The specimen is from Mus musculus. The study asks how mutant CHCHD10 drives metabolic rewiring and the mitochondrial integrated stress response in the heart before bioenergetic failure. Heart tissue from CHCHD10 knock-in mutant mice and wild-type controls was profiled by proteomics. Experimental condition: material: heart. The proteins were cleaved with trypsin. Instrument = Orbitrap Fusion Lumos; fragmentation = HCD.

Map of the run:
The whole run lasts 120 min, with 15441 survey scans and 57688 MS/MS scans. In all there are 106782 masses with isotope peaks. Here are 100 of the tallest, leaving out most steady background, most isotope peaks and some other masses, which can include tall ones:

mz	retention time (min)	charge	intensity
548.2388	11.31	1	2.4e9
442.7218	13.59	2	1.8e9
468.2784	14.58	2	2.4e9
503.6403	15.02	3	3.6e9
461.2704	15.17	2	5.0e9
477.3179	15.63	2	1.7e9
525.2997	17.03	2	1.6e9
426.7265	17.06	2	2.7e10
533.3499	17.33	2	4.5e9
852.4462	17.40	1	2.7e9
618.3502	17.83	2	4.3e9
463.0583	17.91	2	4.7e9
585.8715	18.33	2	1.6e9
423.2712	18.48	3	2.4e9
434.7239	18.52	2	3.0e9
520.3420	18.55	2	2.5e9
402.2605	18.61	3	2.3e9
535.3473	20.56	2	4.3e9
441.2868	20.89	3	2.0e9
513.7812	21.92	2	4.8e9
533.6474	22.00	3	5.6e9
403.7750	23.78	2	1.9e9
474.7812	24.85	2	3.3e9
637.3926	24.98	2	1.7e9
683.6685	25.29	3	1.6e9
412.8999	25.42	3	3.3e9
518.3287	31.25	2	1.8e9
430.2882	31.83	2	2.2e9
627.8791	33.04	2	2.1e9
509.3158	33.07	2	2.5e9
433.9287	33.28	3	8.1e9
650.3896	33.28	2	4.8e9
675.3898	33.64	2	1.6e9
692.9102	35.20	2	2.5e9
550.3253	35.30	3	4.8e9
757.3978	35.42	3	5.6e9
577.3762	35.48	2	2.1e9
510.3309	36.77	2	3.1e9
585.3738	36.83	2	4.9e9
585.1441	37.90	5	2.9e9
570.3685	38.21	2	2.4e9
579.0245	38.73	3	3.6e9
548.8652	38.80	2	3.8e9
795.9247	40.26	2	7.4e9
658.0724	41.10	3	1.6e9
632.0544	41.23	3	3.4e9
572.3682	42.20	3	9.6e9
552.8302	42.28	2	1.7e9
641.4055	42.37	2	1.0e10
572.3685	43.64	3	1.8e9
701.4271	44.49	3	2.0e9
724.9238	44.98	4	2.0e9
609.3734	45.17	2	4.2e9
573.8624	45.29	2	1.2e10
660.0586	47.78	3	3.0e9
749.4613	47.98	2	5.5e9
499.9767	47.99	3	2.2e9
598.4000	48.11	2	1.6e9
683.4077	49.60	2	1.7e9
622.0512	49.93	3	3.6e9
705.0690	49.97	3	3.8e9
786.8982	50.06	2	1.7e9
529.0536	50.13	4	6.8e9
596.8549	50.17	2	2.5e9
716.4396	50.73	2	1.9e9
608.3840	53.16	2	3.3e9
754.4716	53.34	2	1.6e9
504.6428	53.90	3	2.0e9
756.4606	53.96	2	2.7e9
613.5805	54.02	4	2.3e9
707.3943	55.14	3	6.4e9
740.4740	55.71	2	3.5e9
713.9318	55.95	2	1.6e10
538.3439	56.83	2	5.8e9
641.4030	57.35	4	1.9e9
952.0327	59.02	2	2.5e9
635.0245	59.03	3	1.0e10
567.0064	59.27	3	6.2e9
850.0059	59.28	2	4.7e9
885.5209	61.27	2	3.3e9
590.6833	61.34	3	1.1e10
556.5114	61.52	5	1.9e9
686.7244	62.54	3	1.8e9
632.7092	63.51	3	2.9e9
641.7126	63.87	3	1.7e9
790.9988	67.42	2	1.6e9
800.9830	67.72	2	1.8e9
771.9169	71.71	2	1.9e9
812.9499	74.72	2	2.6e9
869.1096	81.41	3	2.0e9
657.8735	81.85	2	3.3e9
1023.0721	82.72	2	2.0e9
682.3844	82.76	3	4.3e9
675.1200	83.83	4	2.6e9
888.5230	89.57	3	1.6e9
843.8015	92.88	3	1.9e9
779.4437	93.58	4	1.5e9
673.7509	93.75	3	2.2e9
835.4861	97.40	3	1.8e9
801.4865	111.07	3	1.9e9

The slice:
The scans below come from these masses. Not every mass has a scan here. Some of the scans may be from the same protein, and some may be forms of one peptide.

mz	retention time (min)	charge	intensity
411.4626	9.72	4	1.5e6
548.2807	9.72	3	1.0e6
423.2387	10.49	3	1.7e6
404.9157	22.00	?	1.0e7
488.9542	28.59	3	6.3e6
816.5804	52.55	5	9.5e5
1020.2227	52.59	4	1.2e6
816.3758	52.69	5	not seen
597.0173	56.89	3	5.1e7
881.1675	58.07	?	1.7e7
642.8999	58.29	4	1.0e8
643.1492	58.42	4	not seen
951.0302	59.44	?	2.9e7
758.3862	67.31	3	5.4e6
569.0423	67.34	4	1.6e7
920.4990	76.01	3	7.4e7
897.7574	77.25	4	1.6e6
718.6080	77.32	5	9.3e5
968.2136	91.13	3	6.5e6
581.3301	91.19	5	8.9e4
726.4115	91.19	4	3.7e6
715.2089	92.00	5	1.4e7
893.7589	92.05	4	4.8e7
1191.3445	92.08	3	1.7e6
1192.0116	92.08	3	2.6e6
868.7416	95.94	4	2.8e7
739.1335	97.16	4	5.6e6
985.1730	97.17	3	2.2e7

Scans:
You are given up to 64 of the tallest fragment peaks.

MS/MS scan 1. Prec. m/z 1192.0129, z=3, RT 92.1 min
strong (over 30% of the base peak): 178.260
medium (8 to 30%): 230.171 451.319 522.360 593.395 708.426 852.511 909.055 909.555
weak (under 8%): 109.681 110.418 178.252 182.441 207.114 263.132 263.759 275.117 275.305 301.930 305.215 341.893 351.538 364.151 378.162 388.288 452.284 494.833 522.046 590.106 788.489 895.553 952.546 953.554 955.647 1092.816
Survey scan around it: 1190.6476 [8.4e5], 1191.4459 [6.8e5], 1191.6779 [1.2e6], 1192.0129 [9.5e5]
Interpretation: (+304.21)-FK(+304.21)K(+304.21)EEEIPETISFEMLDAAK(+304.21) picked at isotope +2
Estimated confidence: 0.90
Matched peaks:
* 852.51 = b6^2
* 593.40 = y3
* 451.32 = y1
* 909.56 = b7^2+i
* 708.43 = y4
* 909.06 = b7^2
* 522.36 = y2
* 305.22 = tag ion
* 953.55 = y6+i
* 364.15 = int(SFE)
* 452.28 = b1
* 952.55 = y6

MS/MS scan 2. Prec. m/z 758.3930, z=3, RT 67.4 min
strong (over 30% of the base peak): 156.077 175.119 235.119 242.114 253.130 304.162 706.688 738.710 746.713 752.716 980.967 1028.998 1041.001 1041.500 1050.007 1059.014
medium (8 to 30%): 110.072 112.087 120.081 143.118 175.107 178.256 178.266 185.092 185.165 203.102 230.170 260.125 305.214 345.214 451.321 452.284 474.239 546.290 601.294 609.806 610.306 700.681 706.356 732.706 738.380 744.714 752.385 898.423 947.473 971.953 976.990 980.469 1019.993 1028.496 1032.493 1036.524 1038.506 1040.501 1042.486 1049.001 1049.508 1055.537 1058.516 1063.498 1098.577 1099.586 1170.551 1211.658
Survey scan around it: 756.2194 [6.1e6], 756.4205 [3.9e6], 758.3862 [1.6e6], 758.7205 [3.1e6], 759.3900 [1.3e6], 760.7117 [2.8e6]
Interpretation: (+304.21)-FLNNFDRDMNRLEER
Estimated confidence: 0.90
Matched peaks:
* 752.72 = precursor-NH3^3
* 1050.01 = b14^2
* 175.12 = y1
* 1041.50 = b14-NH3^2
* 304.16 = y2
* 1041.00 = b14-H2O^2
* 752.39 = precursor-H2O^3
* 610.31 = y9^2+i
* 609.81 = y9^2
* 546.29 = y4
* 601.29 = y9-NH3^2
* 452.28 = b1
* 120.08 = imm(F)
* 947.47 = y7
* 1055.54 = b6
* 976.99 = b13-NH3^2
* 305.21 = tag ion
* 474.24 = y7^2
* 1211.66 = b7
* 112.09 = imm(R-NH3)

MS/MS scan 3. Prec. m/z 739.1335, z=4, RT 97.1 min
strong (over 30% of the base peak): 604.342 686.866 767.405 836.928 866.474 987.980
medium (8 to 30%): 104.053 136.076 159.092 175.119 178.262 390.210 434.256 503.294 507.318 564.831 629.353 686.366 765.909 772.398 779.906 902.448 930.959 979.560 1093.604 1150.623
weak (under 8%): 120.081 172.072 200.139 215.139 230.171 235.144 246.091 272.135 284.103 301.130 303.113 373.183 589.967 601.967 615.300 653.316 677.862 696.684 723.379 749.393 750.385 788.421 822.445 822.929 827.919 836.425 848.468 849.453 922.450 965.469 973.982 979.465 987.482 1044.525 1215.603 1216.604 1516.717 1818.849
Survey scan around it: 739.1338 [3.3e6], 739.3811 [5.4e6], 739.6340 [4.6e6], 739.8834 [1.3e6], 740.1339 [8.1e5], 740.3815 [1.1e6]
Interpretation: (+304.21)-EFK(+304.21)DEDWNMGNIVYTLTNR
Estimated confidence: 0.99
Matched peaks:
* 686.87 = b6^2
* 767.41 = y6
* 836.93 = b8^2
* 866.47 = y7
* 987.98 = b11^2
* 604.34 = y5
* 779.91 = b7^2
* 564.83 = b4^2
* 629.35 = b5^2
* 159.09 = imm(W)
* 930.96 = b10^2
* 1150.62 = y10
* 507.32 = b3^2
* 503.29 = y4
* 136.08 = imm(Y)
* 902.45 = b9^2
* 390.21 = y3
* 979.56 = y8
* 104.05 = imm(M)
* 175.12 = y1
* 434.26 = b1
* 1093.60 = y9
* 677.86 = b6-H2O^2
* 979.47 = b11-NH3^2
* 1044.53 = b12^2
* 749.39 = y6-H2O
* 303.11 = int(NMG)
* 373.18 = y3-NH3
* 120.08 = imm(F)
* 827.92 = b8-H2O^2
* 750.39 = y6-NH3
* 272.14 = y2-NH3
* 172.07 = int(GN)
* 848.47 = y7-H2O
* 301.13 = int(WN)
* 215.14 = int(TL)
* 849.45 = y7-NH3
* 246.09 = int(NM)
* 922.45 = b10-NH3^2

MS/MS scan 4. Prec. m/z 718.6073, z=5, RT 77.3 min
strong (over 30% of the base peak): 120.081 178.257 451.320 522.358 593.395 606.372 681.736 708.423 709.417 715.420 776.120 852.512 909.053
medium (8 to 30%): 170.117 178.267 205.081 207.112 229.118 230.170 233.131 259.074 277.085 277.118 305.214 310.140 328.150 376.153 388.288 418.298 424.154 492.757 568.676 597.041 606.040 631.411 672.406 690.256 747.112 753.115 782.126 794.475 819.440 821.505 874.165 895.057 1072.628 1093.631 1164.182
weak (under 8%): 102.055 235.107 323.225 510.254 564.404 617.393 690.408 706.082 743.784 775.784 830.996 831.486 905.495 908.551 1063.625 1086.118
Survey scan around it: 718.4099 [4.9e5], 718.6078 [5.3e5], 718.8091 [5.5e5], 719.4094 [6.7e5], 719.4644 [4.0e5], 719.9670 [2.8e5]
Interpretation: (+304.21)-FK(+304.21)K(+304.21)EEEIPETISFEM(+15.99)LDAAK(+304.21) picked at isotope +1
Estimated confidence: 0.95
Matched peaks:
* 451.32 = y1
* 606.37 = b7^3
* 909.05 = b7^2
* 522.36 = y2
* 715.42 = b10^3
* 681.74 = b9^3
* 593.40 = y3
* 708.42 = y4
* 120.08 = imm(F)
* 852.51 = b6^2
* 568.68 = b6^3
* 782.13 = b12^3
* 305.21 = tag ion
* 753.12 = b11^3
* 874.17 = b14^3
* 277.09 = int(EM(+15.99))
* 207.11 = int(SF-CO)
* 328.15 = int(PET)
* 821.51 = y5
* 376.15 = int(M(+15.99)LD)
* 310.14 = int(PET-H2O)
* 229.12 = int(LD)
* 277.12 = int(FE)
* 424.15 = int(FEM(+15.99))
* 259.07 = int(EM(+15.99)-H2O)
* 1072.63 = b10^2
* 235.11 = int(SF)
* 1063.63 = b10-H2O^2
* 690.41 = y4-H2O
* 102.06 = imm(E)

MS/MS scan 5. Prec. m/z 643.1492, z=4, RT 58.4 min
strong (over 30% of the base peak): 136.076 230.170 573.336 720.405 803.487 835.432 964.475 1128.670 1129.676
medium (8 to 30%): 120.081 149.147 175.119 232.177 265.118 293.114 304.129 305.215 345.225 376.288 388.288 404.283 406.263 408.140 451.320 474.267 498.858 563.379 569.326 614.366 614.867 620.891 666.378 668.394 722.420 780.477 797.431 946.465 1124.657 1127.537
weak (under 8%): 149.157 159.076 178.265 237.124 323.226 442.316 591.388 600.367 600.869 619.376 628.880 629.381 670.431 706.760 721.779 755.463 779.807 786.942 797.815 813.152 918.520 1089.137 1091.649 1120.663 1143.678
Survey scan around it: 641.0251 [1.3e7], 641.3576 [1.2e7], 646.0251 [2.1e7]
Interpretation: (+304.21)-TYVEK(+304.21)VDELK(+304.21)K(+304.21) picked at isotope +1
Estimated confidence: 0.99
Matched peaks:
* 136.08 = imm(Y)
* 451.32 = y1
* 305.22 = tag ion
* 563.38 = y4^2
* 722.42 = b7^2
* 406.26 = b1
* 620.89 = y5^2
* 569.33 = b2
* 498.86 = y3^2
* 668.39 = b3
* 797.43 = b4
* 591.39 = y7^3
* 786.94 = b8^2
* 670.43 = y6^2
* 721.78 = y10^3
* 706.76 = b10^3
* 442.32 = y2^2

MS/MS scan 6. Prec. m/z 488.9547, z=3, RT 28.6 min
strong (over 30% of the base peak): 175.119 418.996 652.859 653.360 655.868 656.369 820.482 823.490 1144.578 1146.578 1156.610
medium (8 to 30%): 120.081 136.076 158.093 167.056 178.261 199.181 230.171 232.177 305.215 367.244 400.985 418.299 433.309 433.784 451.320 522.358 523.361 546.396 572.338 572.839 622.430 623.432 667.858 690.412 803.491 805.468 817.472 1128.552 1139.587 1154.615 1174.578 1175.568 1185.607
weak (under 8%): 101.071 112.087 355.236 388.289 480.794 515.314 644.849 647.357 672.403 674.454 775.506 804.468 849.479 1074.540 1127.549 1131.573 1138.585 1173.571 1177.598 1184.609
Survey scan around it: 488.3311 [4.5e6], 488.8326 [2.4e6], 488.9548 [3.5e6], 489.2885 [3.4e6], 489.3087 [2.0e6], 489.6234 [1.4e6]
Interpretation: unassigned

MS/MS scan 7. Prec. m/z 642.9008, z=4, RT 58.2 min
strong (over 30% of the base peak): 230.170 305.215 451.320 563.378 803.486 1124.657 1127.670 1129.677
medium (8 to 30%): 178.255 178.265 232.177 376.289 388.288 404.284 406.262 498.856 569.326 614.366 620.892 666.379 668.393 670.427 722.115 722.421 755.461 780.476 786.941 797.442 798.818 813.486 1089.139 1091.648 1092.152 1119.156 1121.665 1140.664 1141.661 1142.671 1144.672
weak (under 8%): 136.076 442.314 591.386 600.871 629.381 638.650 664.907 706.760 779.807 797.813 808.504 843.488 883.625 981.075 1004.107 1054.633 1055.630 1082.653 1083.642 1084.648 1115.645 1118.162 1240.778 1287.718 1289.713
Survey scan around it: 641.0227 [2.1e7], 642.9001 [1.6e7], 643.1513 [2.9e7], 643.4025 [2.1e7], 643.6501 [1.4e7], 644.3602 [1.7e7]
Interpretation: (+304.21)-TYVEK(+304.21)VDELK(+304.21)K(+304.21)
Estimated confidence: 0.99
Matched peaks:
* 451.32 = y1
* 305.22 = tag ion
* 563.38 = y4^2
* 722.42 = b7^2
* 406.26 = b1
* 569.33 = b2
* 786.94 = b8^2
* 797.44 = b4
* 668.39 = b3
* 620.89 = y5^2
* 670.43 = y6^2
* 498.86 = y3^2
* 638.65 = precursor-NH3^4
* 883.63 = y2
* 136.08 = imm(Y)
* 591.39 = y7^3
* 664.91 = b6^2
* 442.31 = y2^2
* 843.49 = b9^2
* 706.76 = b10^3
* 1240.78 = y5

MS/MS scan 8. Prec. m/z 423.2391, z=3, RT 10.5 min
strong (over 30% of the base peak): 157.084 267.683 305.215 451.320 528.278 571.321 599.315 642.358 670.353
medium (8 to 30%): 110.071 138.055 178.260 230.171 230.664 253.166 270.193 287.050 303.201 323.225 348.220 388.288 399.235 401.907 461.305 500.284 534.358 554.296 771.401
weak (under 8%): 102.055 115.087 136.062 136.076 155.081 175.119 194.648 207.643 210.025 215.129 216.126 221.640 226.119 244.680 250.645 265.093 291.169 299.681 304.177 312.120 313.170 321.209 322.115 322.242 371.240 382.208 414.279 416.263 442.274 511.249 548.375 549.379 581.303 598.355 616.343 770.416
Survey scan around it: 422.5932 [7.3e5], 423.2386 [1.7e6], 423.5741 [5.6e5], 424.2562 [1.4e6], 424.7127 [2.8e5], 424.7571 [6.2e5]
Interpretation: LREEAAM(+15.99)K(+304.21)
Estimated confidence: 0.99
Matched peaks:
* 451.32 = y1
* 599.32 = b5
* 528.28 = b4
* 670.35 = b6
* 642.36 = a6
* 305.22 = tag ion
* 267.68 = y2-CH4SO^2
* 571.32 = a5
* 500.28 = a4
* 534.36 = y2-CH4SO
* 253.17 = b2-NH3
* 399.24 = b3
* 270.19 = b2
* 401.91 = precursor-CH4SO^3
* 598.36 = y2
* 382.21 = b3-NH3
* 299.68 = y2^2
* 371.24 = a3
* 291.17 = y2-NH3^2
* 511.25 = b4-NH3
* 102.06 = imm(E)
* 581.30 = b5-H2O

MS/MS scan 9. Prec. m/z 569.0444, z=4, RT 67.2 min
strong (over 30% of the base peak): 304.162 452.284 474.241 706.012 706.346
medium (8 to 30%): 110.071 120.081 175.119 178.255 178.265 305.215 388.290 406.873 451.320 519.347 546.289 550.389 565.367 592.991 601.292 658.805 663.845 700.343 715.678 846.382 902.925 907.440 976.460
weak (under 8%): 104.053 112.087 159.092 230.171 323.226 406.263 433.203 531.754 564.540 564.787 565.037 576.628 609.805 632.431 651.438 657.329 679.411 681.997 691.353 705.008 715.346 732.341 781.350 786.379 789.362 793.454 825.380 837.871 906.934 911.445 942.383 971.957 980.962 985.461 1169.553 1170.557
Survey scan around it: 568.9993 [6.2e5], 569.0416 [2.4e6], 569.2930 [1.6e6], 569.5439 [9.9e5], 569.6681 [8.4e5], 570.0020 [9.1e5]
The same neutral mass as scan 2, at another charge and at about the same time. Recurring here: that scan's b1, y1, y2, y4, y7^2 and y9^2.
Interpretation: (+304.21)-FLNNFDRDMNRLEER
Estimated confidence: 0.99
Matched peaks:
* 474.24 = y7^2
* 452.28 = b1
* 304.16 = y2
* 175.12 = y1
* 120.08 = imm(F)
* 700.34 = b14^3
* 663.85 = b8^2
* 658.81 = y10-NH3^2
* 902.93 = y14-NH3^2
* 406.87 = y9^3
* 601.29 = y9-NH3^2
* 546.29 = y4
* 305.22 = tag ion
* 846.38 = y13-NH3^2
* 565.37 = b2
* 657.33 = b13^3
* 789.36 = y12-NH3^2
* 732.34 = y11-NH3^2
* 433.20 = y3
* 679.41 = b3
* 609.81 = y9^2
* 531.75 = y8^2
* 564.79 = precursor-NH3^4
* 565.04 = precursor-NH3^4+i
* 576.63 = b11^3
* 911.45 = y14^2
* 793.45 = b4
* 112.09 = imm(R-NH3)
* 786.38 = b10^2
* 104.05 = imm(M)
* 564.54 = precursor-H2O^4

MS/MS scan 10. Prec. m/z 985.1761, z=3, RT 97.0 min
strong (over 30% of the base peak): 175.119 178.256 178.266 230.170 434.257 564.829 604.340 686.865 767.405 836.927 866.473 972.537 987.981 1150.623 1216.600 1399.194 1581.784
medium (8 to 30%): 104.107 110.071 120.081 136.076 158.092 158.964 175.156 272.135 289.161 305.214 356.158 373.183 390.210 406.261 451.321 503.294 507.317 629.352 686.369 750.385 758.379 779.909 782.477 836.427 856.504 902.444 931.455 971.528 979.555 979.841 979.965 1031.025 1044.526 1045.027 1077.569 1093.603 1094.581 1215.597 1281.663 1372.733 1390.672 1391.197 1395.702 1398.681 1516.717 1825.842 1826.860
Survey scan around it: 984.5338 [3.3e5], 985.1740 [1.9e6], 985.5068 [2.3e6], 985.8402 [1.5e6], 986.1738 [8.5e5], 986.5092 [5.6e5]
Same neutral mass as scan 3, in a different charge state and at about the same time. The peaks in common include that scan's y3, y4, y5, y6, y7, y8, y9 and y10.
Interpretation: (+304.21)-EFK(+304.21)DEDWNMGNIVYTLTNR
Estimated confidence: 0.99
Matched peaks:
* 686.87 = b6^2
* 866.47 = y7
* 767.41 = y6
* 836.93 = b8^2
* 1150.62 = y10
* 1581.78 = y13
* 175.12 = y1
* 434.26 = b1
* 987.98 = b11^2
* 564.83 = b4^2
* 604.34 = y5
* 305.21 = tag ion
* 1281.66 = y11
* 1395.70 = y12
* 629.35 = b5^2
* 373.18 = y3-NH3
* 902.44 = b9^2
* 503.29 = y4
* 979.56 = y8
* 1826.86 = y15+i
* 779.91 = b7^2
* 390.21 = y3
* 1093.60 = y9
* 272.14 = y2-NH3
* 289.16 = y2
* 406.26 = a1
* 158.09 = y1-NH3
* 750.39 = y6-NH3
* 507.32 = b3^2
* 136.08 = imm(Y)
* 120.08 = imm(F)
* 1825.84 = y15
* 1372.73 = b6
* 1044.53 = b12^2

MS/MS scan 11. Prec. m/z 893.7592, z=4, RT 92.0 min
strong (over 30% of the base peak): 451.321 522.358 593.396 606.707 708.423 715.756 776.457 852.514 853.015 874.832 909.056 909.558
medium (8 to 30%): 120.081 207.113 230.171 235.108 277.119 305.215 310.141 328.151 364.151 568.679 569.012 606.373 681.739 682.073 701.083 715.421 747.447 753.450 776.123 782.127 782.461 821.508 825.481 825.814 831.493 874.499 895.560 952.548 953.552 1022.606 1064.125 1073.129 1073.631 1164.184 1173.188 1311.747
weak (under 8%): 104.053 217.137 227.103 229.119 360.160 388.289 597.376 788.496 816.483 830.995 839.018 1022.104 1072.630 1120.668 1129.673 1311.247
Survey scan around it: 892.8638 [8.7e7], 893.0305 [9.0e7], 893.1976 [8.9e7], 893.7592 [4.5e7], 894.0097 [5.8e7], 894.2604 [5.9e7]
Interpretation: (+304.21)-FK(+304.21)K(+304.21)EEEIPETISFEMLDAAK(+304.21)
Estimated confidence: 0.99
Matched peaks:
* 451.32 = y1
* 522.36 = y2
* 909.56 = b7^2+i
* 708.42 = y4
* 593.40 = y3
* 853.02 = b6^2+i
* 909.06 = b7^2
* 606.71 = b7^3+i
* 852.51 = b6^2
* 821.51 = y5
* 120.08 = imm(F)
* 682.07 = b9^3+i
* 606.37 = b7^3
* 1073.63 = b10^2+2i
* 1022.61 = b9^2+i
* 715.42 = b10^3
* 1073.13 = b10^2+i
* 328.15 = int(PET)
* 207.11 = int(SF-CO)
* 305.22 = tag ion
* 1164.18 = b12-NH3^2
* 681.74 = b9^3
* 235.11 = int(SF)
* 277.12 = int(FE)
* 364.15 = int(SFE)
* 782.13 = b12^3
* 953.55 = y6+i
* 568.68 = b6^3
* 952.55 = y6
* 310.14 = int(PET-H2O)
* 1022.10 = b9^2
* 1072.63 = b10^2
* 104.05 = imm(M)
* 360.16 = int(MLD)
* 229.12 = int(LD)
* 227.10 = int(PE)
* 1120.67 = b11-NH3^2

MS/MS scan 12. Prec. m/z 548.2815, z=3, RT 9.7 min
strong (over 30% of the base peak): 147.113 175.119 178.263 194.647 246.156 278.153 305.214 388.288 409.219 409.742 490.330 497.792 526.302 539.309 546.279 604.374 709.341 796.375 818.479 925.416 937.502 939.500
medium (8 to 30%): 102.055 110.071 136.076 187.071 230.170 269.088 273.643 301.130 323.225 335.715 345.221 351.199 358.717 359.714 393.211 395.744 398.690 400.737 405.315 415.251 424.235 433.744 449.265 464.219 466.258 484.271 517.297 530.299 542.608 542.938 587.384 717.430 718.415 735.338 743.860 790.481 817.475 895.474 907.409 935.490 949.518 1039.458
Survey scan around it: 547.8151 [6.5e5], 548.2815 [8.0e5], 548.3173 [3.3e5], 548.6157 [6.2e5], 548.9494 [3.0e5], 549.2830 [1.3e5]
Interpretation: K(+304.21)GNNESYHYAR
Estimated confidence: 0.99
Matched peaks:
* 796.38 = y6
* 546.28 = y4
* 305.21 = tag ion
* 490.33 = b2
* 409.22 = y3
* 709.34 = y5
* 604.37 = b3
* 925.42 = y7
* 175.12 = y1
* 246.16 = y2
* 273.64 = y4^2
* 110.07 = imm(H)
* 136.08 = imm(Y)
* 1039.46 = y8
* 405.32 = a1
* 102.06 = imm(E)
* 542.94 = precursor-NH3^3+i
* 907.41 = y7-H2O
* 718.42 = b4
* 359.71 = b4^2
* 424.24 = b5^2
* 542.61 = precursor-NH3^3
* 351.20 = b4-NH3^2
* 398.69 = y6^2

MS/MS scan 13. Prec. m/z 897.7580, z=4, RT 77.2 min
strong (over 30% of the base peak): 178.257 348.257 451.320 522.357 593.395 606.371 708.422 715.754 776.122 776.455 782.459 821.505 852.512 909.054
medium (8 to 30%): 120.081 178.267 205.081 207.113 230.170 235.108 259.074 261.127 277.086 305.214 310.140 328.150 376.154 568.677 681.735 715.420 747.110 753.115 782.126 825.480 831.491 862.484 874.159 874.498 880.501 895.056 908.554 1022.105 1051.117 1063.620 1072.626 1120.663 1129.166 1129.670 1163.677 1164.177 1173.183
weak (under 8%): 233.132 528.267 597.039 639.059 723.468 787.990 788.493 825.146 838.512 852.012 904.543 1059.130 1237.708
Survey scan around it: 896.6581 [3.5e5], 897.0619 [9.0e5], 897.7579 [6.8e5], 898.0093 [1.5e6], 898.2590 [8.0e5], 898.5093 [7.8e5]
Compared with scan 11, the neutral mass is about 16.00 Da heavier. The peaks in common include that scan's b10^2, b10^3, b12^3, y1, y2, y3, y4 and y5.
Interpretation: (+304.21)-FK(+304.21)K(+304.21)EEEIPETISFEM(+15.99)LDAAK(+304.21)
Estimated confidence: 0.99
Matched peaks:
* 909.05 = b7^2
* 451.32 = y1
* 522.36 = y2
* 708.42 = y4
* 593.40 = y3
* 852.51 = b6^2
* 715.75 = b10^3+i
* 606.37 = b7^3
* 821.51 = y5
* 715.42 = b10^3
* 1164.18 = b12-NH3^2
* 874.50 = b14^3+i
* 1072.63 = b10^2
* 120.08 = imm(F)
* 1022.11 = b9^2
* 305.21 = tag ion
* 681.74 = b9^3
* 1129.67 = b11^2+i
* 277.09 = int(EM(+15.99))
* 568.68 = b6^3
* 259.07 = int(EM(+15.99)-H2O)
* 874.16 = b14^3
* 753.12 = b11^3
* 1063.62 = b10-H2O^2
* 782.13 = b12^3
* 1163.68 = b12-H2O^2
* 328.15 = int(PET)
* 207.11 = int(SF-CO)
* 261.13 = int(M(+15.99)L)
* 1120.66 = b11-NH3^2
* 235.11 = int(SF)
* 376.15 = int(M(+15.99)LD)
* 1129.17 = b11^2
* 310.14 = int(PET-H2O)
* 233.13 = int(M(+15.99)L-CO)
* 788.49 = b5^2+i
* 723.47 = b4^2
* 904.54 = y6-CH4SO
* 787.99 = b5^2
* 1237.71 = b13-NH3^2
* 528.27 = int(PETIS)

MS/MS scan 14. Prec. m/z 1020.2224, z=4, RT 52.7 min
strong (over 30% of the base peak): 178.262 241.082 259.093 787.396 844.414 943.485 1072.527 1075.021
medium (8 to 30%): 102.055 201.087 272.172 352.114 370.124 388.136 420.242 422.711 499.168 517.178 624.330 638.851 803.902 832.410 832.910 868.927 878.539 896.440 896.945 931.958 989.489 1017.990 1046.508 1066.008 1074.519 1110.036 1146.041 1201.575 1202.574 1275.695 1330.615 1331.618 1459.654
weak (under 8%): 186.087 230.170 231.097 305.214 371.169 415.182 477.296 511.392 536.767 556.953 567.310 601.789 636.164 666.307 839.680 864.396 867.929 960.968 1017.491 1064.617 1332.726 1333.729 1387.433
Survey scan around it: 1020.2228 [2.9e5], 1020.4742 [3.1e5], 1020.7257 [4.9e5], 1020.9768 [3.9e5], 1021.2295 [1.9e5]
Interpretation: (+304.21)-DFGYGVEEEEEEAAAGGGGGAGAGGGC(+57.02)GPGGADSSK(+304.21)PR
Estimated confidence: 0.99
Matched peaks:
* 943.49 = b6
* 259.09 = int(EE)
* 1072.53 = b7
* 787.40 = b4
* 844.41 = b5
* 241.08 = int(EE-H2O)
* 1075.02 = y23^2+i
* 1202.57 = b8+i
* 896.95 = y17^2+i
* 878.54 = y5
* 1201.58 = b8
* 388.14 = int(EEE)
* 896.44 = y17^2
* 272.17 = y2
* 1331.62 = b9+i
* 624.33 = b3
* 420.24 = b1
* 1074.52 = y23^2
* 1275.70 = y10
* 1330.62 = b9
* 370.12 = int(EEE-H2O)
* 1110.04 = y24^2
* 1017.99 = y21^2+i
* 1459.65 = b10
* 1066.01 = y23-NH3^2
* 803.90 = y14^2
* 931.96 = y18^2
* 517.18 = int(EEEE)
* 102.06 = imm(E)
* 832.41 = y15^2
* 201.09 = int(EA)
* 1333.73 = y11+i
* 867.93 = y16^2
* 231.10 = int(EE-CO)
* 1017.49 = y21^2
* 1332.73 = y11
* 305.21 = tag ion
* 415.18 = int(GVEE)
* 864.40 = y35^4
* 186.09 = int(AGG)
* 567.31 = b2

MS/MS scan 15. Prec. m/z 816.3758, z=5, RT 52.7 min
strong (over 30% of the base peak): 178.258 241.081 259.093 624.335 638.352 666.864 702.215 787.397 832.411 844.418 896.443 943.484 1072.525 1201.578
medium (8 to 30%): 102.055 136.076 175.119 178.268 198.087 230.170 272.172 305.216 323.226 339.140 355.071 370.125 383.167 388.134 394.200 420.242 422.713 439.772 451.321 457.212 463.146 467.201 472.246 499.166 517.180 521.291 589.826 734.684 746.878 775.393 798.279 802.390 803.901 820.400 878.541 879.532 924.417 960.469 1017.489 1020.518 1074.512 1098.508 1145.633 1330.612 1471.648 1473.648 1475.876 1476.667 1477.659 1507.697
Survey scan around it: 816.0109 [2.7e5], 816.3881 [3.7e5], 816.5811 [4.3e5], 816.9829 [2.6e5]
Same neutral mass as scan 14, at another charge and at about the same time. Recurring here: scan 14's b9, y2, y5, y14^2, y15^2, y17^2, y21^2 and y23^2.
Interpretation: (+304.21)-DFGYGVEEEEEEAAAGGGGGAGAGGGC(+57.02)GPGGADSSK(+304.21)PR
Estimated confidence: 0.99
Matched peaks:
* 844.42 = b5
* 259.09 = int(EE)
* 943.48 = b6
* 666.86 = y11^2
* 832.41 = y15^2
* 1072.53 = b7
* 241.08 = int(EE-H2O)
* 787.40 = b4
* 638.35 = y10^2
* 896.44 = y17^2
* 624.34 = b3
* 1201.58 = b8
* 388.13 = int(EEE)
* 803.90 = y14^2
* 439.77 = y5^2
* 1330.61 = b9
* 370.13 = int(EEE-H2O)
* 775.39 = y13^2
* 420.24 = b1
* 878.54 = y5
* 746.88 = y12^2
* 136.08 = imm(Y)
* 1074.51 = y23^2
* 102.06 = imm(E)
* 272.17 = y2
* 1017.49 = y21^2
* 175.12 = y1
* 305.22 = tag ion
* 517.18 = int(EEEE)
* 960.47 = y19^2
* 589.83 = y9^2

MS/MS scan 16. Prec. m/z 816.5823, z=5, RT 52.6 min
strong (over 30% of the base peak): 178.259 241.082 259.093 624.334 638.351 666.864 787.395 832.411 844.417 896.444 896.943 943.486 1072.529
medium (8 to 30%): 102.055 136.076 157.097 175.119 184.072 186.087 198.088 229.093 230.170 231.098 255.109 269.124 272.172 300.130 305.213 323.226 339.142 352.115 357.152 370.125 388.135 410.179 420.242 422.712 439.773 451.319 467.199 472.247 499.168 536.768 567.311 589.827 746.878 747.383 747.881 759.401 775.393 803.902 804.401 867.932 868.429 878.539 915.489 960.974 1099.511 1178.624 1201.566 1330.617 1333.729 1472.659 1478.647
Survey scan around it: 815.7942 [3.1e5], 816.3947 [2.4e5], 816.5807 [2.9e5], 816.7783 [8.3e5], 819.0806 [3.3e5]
Interpretation: (+304.21)-DFGYGVEEEEEEAAAGGGGGAGAGGGC(+57.02)GPGGADSSK(+304.21)PR picked at isotope +1
Estimated confidence: 0.99
Matched peaks:
* 844.42 = b5
* 943.49 = b6
* 259.09 = int(EE)
* 832.41 = y15^2
* 241.08 = int(EE-H2O)
* 666.86 = y11^2
* 896.94 = y17^2+i
* 787.40 = b4
* 1072.53 = b7
* 624.33 = b3
* 638.35 = y10^2
* 896.44 = y17^2
* 388.14 = int(EEE)
* 804.40 = y14^2+i
* 136.08 = imm(Y)
* 1201.57 = b8
* 420.24 = b1
* 370.13 = int(EEE-H2O)
* 1330.62 = b9
* 878.54 = y5
* 868.43 = y16^2+i
* 102.06 = imm(E)
* 915.49 = a6
* 439.77 = y5^2
* 803.90 = y14^2
* 775.39 = y13^2
* 272.17 = y2
* 589.83 = y9^2
* 867.93 = y16^2
* 759.40 = a4
* 231.10 = int(EE-CO)
* 567.31 = b2
* 175.12 = y1
* 229.09 = int(GGGG)
* 747.88 = y12^2+2i
* 157.10 = int(GV)
* 186.09 = int(AGG)
* 747.38 = y12^2+i
* 746.88 = y12^2
* 305.21 = tag ion
* 269.12 = int(GPGG)

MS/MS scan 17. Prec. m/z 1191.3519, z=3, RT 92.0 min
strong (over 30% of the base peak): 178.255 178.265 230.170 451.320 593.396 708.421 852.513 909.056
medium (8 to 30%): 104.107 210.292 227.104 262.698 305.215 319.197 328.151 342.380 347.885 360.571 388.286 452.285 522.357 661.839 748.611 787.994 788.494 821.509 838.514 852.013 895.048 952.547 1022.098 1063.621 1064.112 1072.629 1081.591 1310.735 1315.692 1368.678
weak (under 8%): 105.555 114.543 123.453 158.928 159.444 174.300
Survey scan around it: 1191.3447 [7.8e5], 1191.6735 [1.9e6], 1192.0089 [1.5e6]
Same neutral mass as scan 11, in a different charge state and at about the same time. Recurring here: scan 11's b9^2, b10^2, y1, y2, y3, y4, y5 and y6.
Interpretation: (+304.21)-FK(+304.21)K(+304.21)EEEIPETISFEMLDAAK(+304.21)
Estimated confidence: 0.90
Matched peaks:
* 852.51 = b6^2
* 909.06 = b7^2
* 593.40 = y3
* 451.32 = y1
* 708.42 = y4
* 522.36 = y2
* 1064.11 = b10-NH3^2
* 1081.59 = y7
* 1315.69 = y9
* 788.49 = b5^2+i
* 952.55 = y6
* 821.51 = y5
* 305.22 = tag ion
* 1063.62 = b10-H2O^2
* 328.15 = int(PET)
* 1072.63 = b10^2
* 787.99 = b5^2
* 1022.10 = b9^2
* 1310.74 = b14^2
* 452.29 = b1
* 227.10 = int(PE)

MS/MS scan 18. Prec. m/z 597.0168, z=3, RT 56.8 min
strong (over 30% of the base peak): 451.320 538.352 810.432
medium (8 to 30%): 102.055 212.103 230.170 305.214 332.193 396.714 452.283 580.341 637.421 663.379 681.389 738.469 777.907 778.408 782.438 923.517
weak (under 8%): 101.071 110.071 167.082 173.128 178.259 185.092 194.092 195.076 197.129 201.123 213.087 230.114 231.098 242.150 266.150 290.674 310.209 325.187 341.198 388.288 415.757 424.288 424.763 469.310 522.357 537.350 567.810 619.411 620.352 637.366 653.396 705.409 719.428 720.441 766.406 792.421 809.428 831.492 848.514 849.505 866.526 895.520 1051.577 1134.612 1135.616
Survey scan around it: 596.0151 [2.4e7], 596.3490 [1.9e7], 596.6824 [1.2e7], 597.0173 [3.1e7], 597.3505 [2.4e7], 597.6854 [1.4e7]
Interpretation: (+304.21)-FQTEIQTVSK(+304.21)
Estimated confidence: 0.99
Matched peaks:
* 538.35 = y2
* 810.43 = b4
* 451.32 = y1
* 923.52 = b5
* 580.34 = b2
* 681.39 = b3
* 637.42 = y3
* 738.47 = y4
* 452.28 = b1
* 212.10 = int(QT-H2O)
* 663.38 = b3-H2O
* 102.06 = imm(E)
* 782.44 = a4
* 305.21 = tag ion
* 213.09 = int(TE-H2O)
* 619.41 = y3-H2O
* 792.42 = b4-H2O
* 173.13 = int(TV-CO)
* 242.15 = int(IQ)
* 101.07 = imm(Q)
* 1135.62 = b7-H2O+i
* 1134.61 = b7-H2O
* 849.51 = y5-NH3
* 230.11 = int(QT)
* 895.52 = a5
* 866.53 = y5
* 424.76 = y5-H2O^2
* 231.10 = int(TE)
* 310.21 = y3-H2O^2
* 1051.58 = b6
* 424.29 = a1
* 848.51 = y5-H2O
* 201.12 = int(TV)
* 653.40 = a3

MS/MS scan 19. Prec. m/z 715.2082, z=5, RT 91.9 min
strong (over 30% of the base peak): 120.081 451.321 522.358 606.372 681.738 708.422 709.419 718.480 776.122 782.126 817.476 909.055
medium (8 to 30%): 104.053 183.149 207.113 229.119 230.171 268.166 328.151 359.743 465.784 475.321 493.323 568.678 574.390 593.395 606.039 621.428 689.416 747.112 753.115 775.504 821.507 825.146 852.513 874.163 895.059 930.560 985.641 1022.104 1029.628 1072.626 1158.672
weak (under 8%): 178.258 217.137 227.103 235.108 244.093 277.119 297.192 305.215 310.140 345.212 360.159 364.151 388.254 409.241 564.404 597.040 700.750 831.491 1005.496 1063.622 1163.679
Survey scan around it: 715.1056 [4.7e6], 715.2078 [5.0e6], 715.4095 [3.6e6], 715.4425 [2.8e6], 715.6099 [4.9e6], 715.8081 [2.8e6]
Same neutral mass as scan 11, at another charge and at about the same time. The peaks in common include that scan's b9^3, b10^2, b12^3, y1, y2, y3, y4 and y5.
Interpretation: (+304.21)-FK(+304.21)K(+304.21)EEEIPETISFEMLDAAK(+304.21)
Estimated confidence: 0.99
Matched peaks:
* 451.32 = y1
* 606.37 = b7^3
* 522.36 = y2
* 909.06 = b7^2
* 708.42 = y4
* 681.74 = b9^3
* 782.13 = b12^3
* 120.08 = imm(F)
* 593.40 = y3
* 568.68 = b6^3
* 852.51 = b6^2
* 753.12 = b11^3
* 874.16 = b14^3
* 104.05 = imm(M)
* 207.11 = int(SF-CO)
* 1072.63 = b10^2
* 328.15 = int(PET)
* 229.12 = int(LD)
* 1022.10 = b9^2
* 821.51 = y5
* 235.11 = int(SF)
* 277.12 = int(FE)
* 310.14 = int(PET-H2O)
* 305.22 = tag ion
* 360.16 = int(MLD)
* 1163.68 = b12-H2O^2
* 364.15 = int(SFE)
* 1063.62 = b10-H2O^2
* 227.10 = int(PE)

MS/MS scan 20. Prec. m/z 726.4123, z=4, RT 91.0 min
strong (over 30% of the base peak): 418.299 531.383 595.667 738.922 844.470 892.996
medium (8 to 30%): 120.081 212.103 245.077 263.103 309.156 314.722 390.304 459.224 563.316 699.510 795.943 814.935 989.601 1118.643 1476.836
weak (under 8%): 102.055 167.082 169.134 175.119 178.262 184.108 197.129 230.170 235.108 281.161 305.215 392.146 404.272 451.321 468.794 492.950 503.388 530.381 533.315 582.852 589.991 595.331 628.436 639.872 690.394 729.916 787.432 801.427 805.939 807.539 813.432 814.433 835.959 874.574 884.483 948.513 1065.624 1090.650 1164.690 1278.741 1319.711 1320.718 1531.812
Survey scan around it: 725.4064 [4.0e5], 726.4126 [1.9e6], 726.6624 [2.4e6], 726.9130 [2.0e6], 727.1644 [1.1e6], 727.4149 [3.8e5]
Interpretation: (+304.21)-ILPVFDEPPNPTNVEESLK(+304.21)R
Estimated confidence: 0.99
Matched peaks:
* 531.38 = b2
* 595.67 = y13^3
* 738.92 = y10^2
* 893.00 = y13^2
* 844.47 = y12^2
* 418.30 = b1
* 1118.64 = b7
* 120.08 = imm(F)
* 795.94 = y11^2
* 989.60 = b6
* 459.22 = int(PVFD)
* 212.10 = int(PN)
* 309.16 = int(PPN)
* 263.10 = int(FD)
* 245.08 = int(DE)
* 390.30 = a1
* 1476.84 = y10
* 563.32 = y12^3
* 874.57 = b5
* 639.87 = y8^2
* 690.39 = y9^2
* 884.48 = y13-NH3^2
* 184.11 = int(PN-CO)
* 392.15 = int(FDE)
* 835.96 = y12-NH3^2
* 169.13 = int(PV-CO)
* 305.22 = tag ion
* 492.95 = y10^3
* 1090.65 = a7
* 628.44 = b3
* 175.12 = y1
* 787.43 = y11-NH3^2
* 468.79 = y5^2
* 1065.62 = y6
* 197.13 = int(PV)
* 582.85 = y7^2
* 533.32 = y6^2
* 729.92 = y10-H2O^2
* 235.11 = int(FD-CO)
* 1278.74 = y8
* 102.06 = imm(E)
* 948.51 = y14-H2O^2
* 404.27 = y4^2
* 503.39 = a2
* 807.54 = y4
* 1164.69 = y7

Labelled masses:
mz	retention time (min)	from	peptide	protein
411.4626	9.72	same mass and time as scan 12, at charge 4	K(+304.21)GNNESYHYAR	Gbe1
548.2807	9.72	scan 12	K(+304.21)GNNESYHYAR	Gbe1
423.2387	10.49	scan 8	LREEAAM(+15.99)K(+304.21)	Fam162a
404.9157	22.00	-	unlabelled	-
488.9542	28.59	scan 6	unlabelled	-
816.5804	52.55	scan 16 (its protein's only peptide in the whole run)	(+304.21)-DFGYGVEEEEEEAAAGGGGGAGAGGGC(+57.02)GPGGADSSK(+304.21)PR picked at isotope +1	Rragc (rests on one peptide)
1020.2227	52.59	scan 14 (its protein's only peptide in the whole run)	(+304.21)-DFGYGVEEEEEEAAAGGGGGAGAGGGC(+57.02)GPGGADSSK(+304.21)PR	Rragc (rests on one peptide)
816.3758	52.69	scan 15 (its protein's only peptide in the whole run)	(+304.21)-DFGYGVEEEEEEAAAGGGGGAGAGGGC(+57.02)GPGGADSSK(+304.21)PR	Rragc (rests on one peptide)
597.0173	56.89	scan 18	(+304.21)-FQTEIQTVSK(+304.21)	Dars1
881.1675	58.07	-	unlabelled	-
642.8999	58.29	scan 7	(+304.21)-TYVEK(+304.21)VDELK(+304.21)K(+304.21)	Dbi
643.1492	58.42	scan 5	(+304.21)-TYVEK(+304.21)VDELK(+304.21)K(+304.21) picked at isotope +1	Dbi
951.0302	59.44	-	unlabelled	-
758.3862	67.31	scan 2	(+304.21)-FLNNFDRDMNRLEER	Gbe1
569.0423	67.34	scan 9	(+304.21)-FLNNFDRDMNRLEER	Gbe1
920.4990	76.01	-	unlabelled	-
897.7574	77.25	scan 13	(+304.21)-FK(+304.21)K(+304.21)EEEIPETISFEM(+15.99)LDAAK(+304.21)	Fam162a
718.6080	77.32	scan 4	(+304.21)-FK(+304.21)K(+304.21)EEEIPETISFEM(+15.99)LDAAK(+304.21) picked at isotope +1	Fam162a
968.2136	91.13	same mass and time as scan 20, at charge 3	(+304.21)-ILPVFDEPPNPTNVEESLK(+304.21)R	Tmod3
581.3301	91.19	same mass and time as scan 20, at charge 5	(+304.21)-ILPVFDEPPNPTNVEESLK(+304.21)R	Tmod3
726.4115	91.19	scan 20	(+304.21)-ILPVFDEPPNPTNVEESLK(+304.21)R	Tmod3
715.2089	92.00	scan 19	(+304.21)-FK(+304.21)K(+304.21)EEEIPETISFEMLDAAK(+304.21)	Fam162a
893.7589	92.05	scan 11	(+304.21)-FK(+304.21)K(+304.21)EEEIPETISFEMLDAAK(+304.21)	Fam162a
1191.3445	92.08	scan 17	(+304.21)-FK(+304.21)K(+304.21)EEEIPETISFEMLDAAK(+304.21)	Fam162a
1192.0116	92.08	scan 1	(+304.21)-FK(+304.21)K(+304.21)EEEIPETISFEMLDAAK(+304.21) picked at isotope +2	Fam162a
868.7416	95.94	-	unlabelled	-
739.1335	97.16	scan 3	(+304.21)-EFK(+304.21)DEDWNMGNIVYTLTNR	Gbe1
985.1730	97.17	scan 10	(+304.21)-EFK(+304.21)DEDWNMGNIVYTLTNR	Gbe1

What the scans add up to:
- Scans 1, 4, 8, 11, 13, 17 and 19: 2 peptides of Protein FAM162A (Fam162a, Q9D6U8). These scans cover residues 78-97 and 144-151 of its 155 residues.
- Scans 2, 3, 9, 10 and 12: 3 peptides of 1,4-alpha-glucan-branching enzyme (Gbe1, Q9D6Y9). These scans cover residues 449-467, 554-564 and 579-593 of its 702 residues.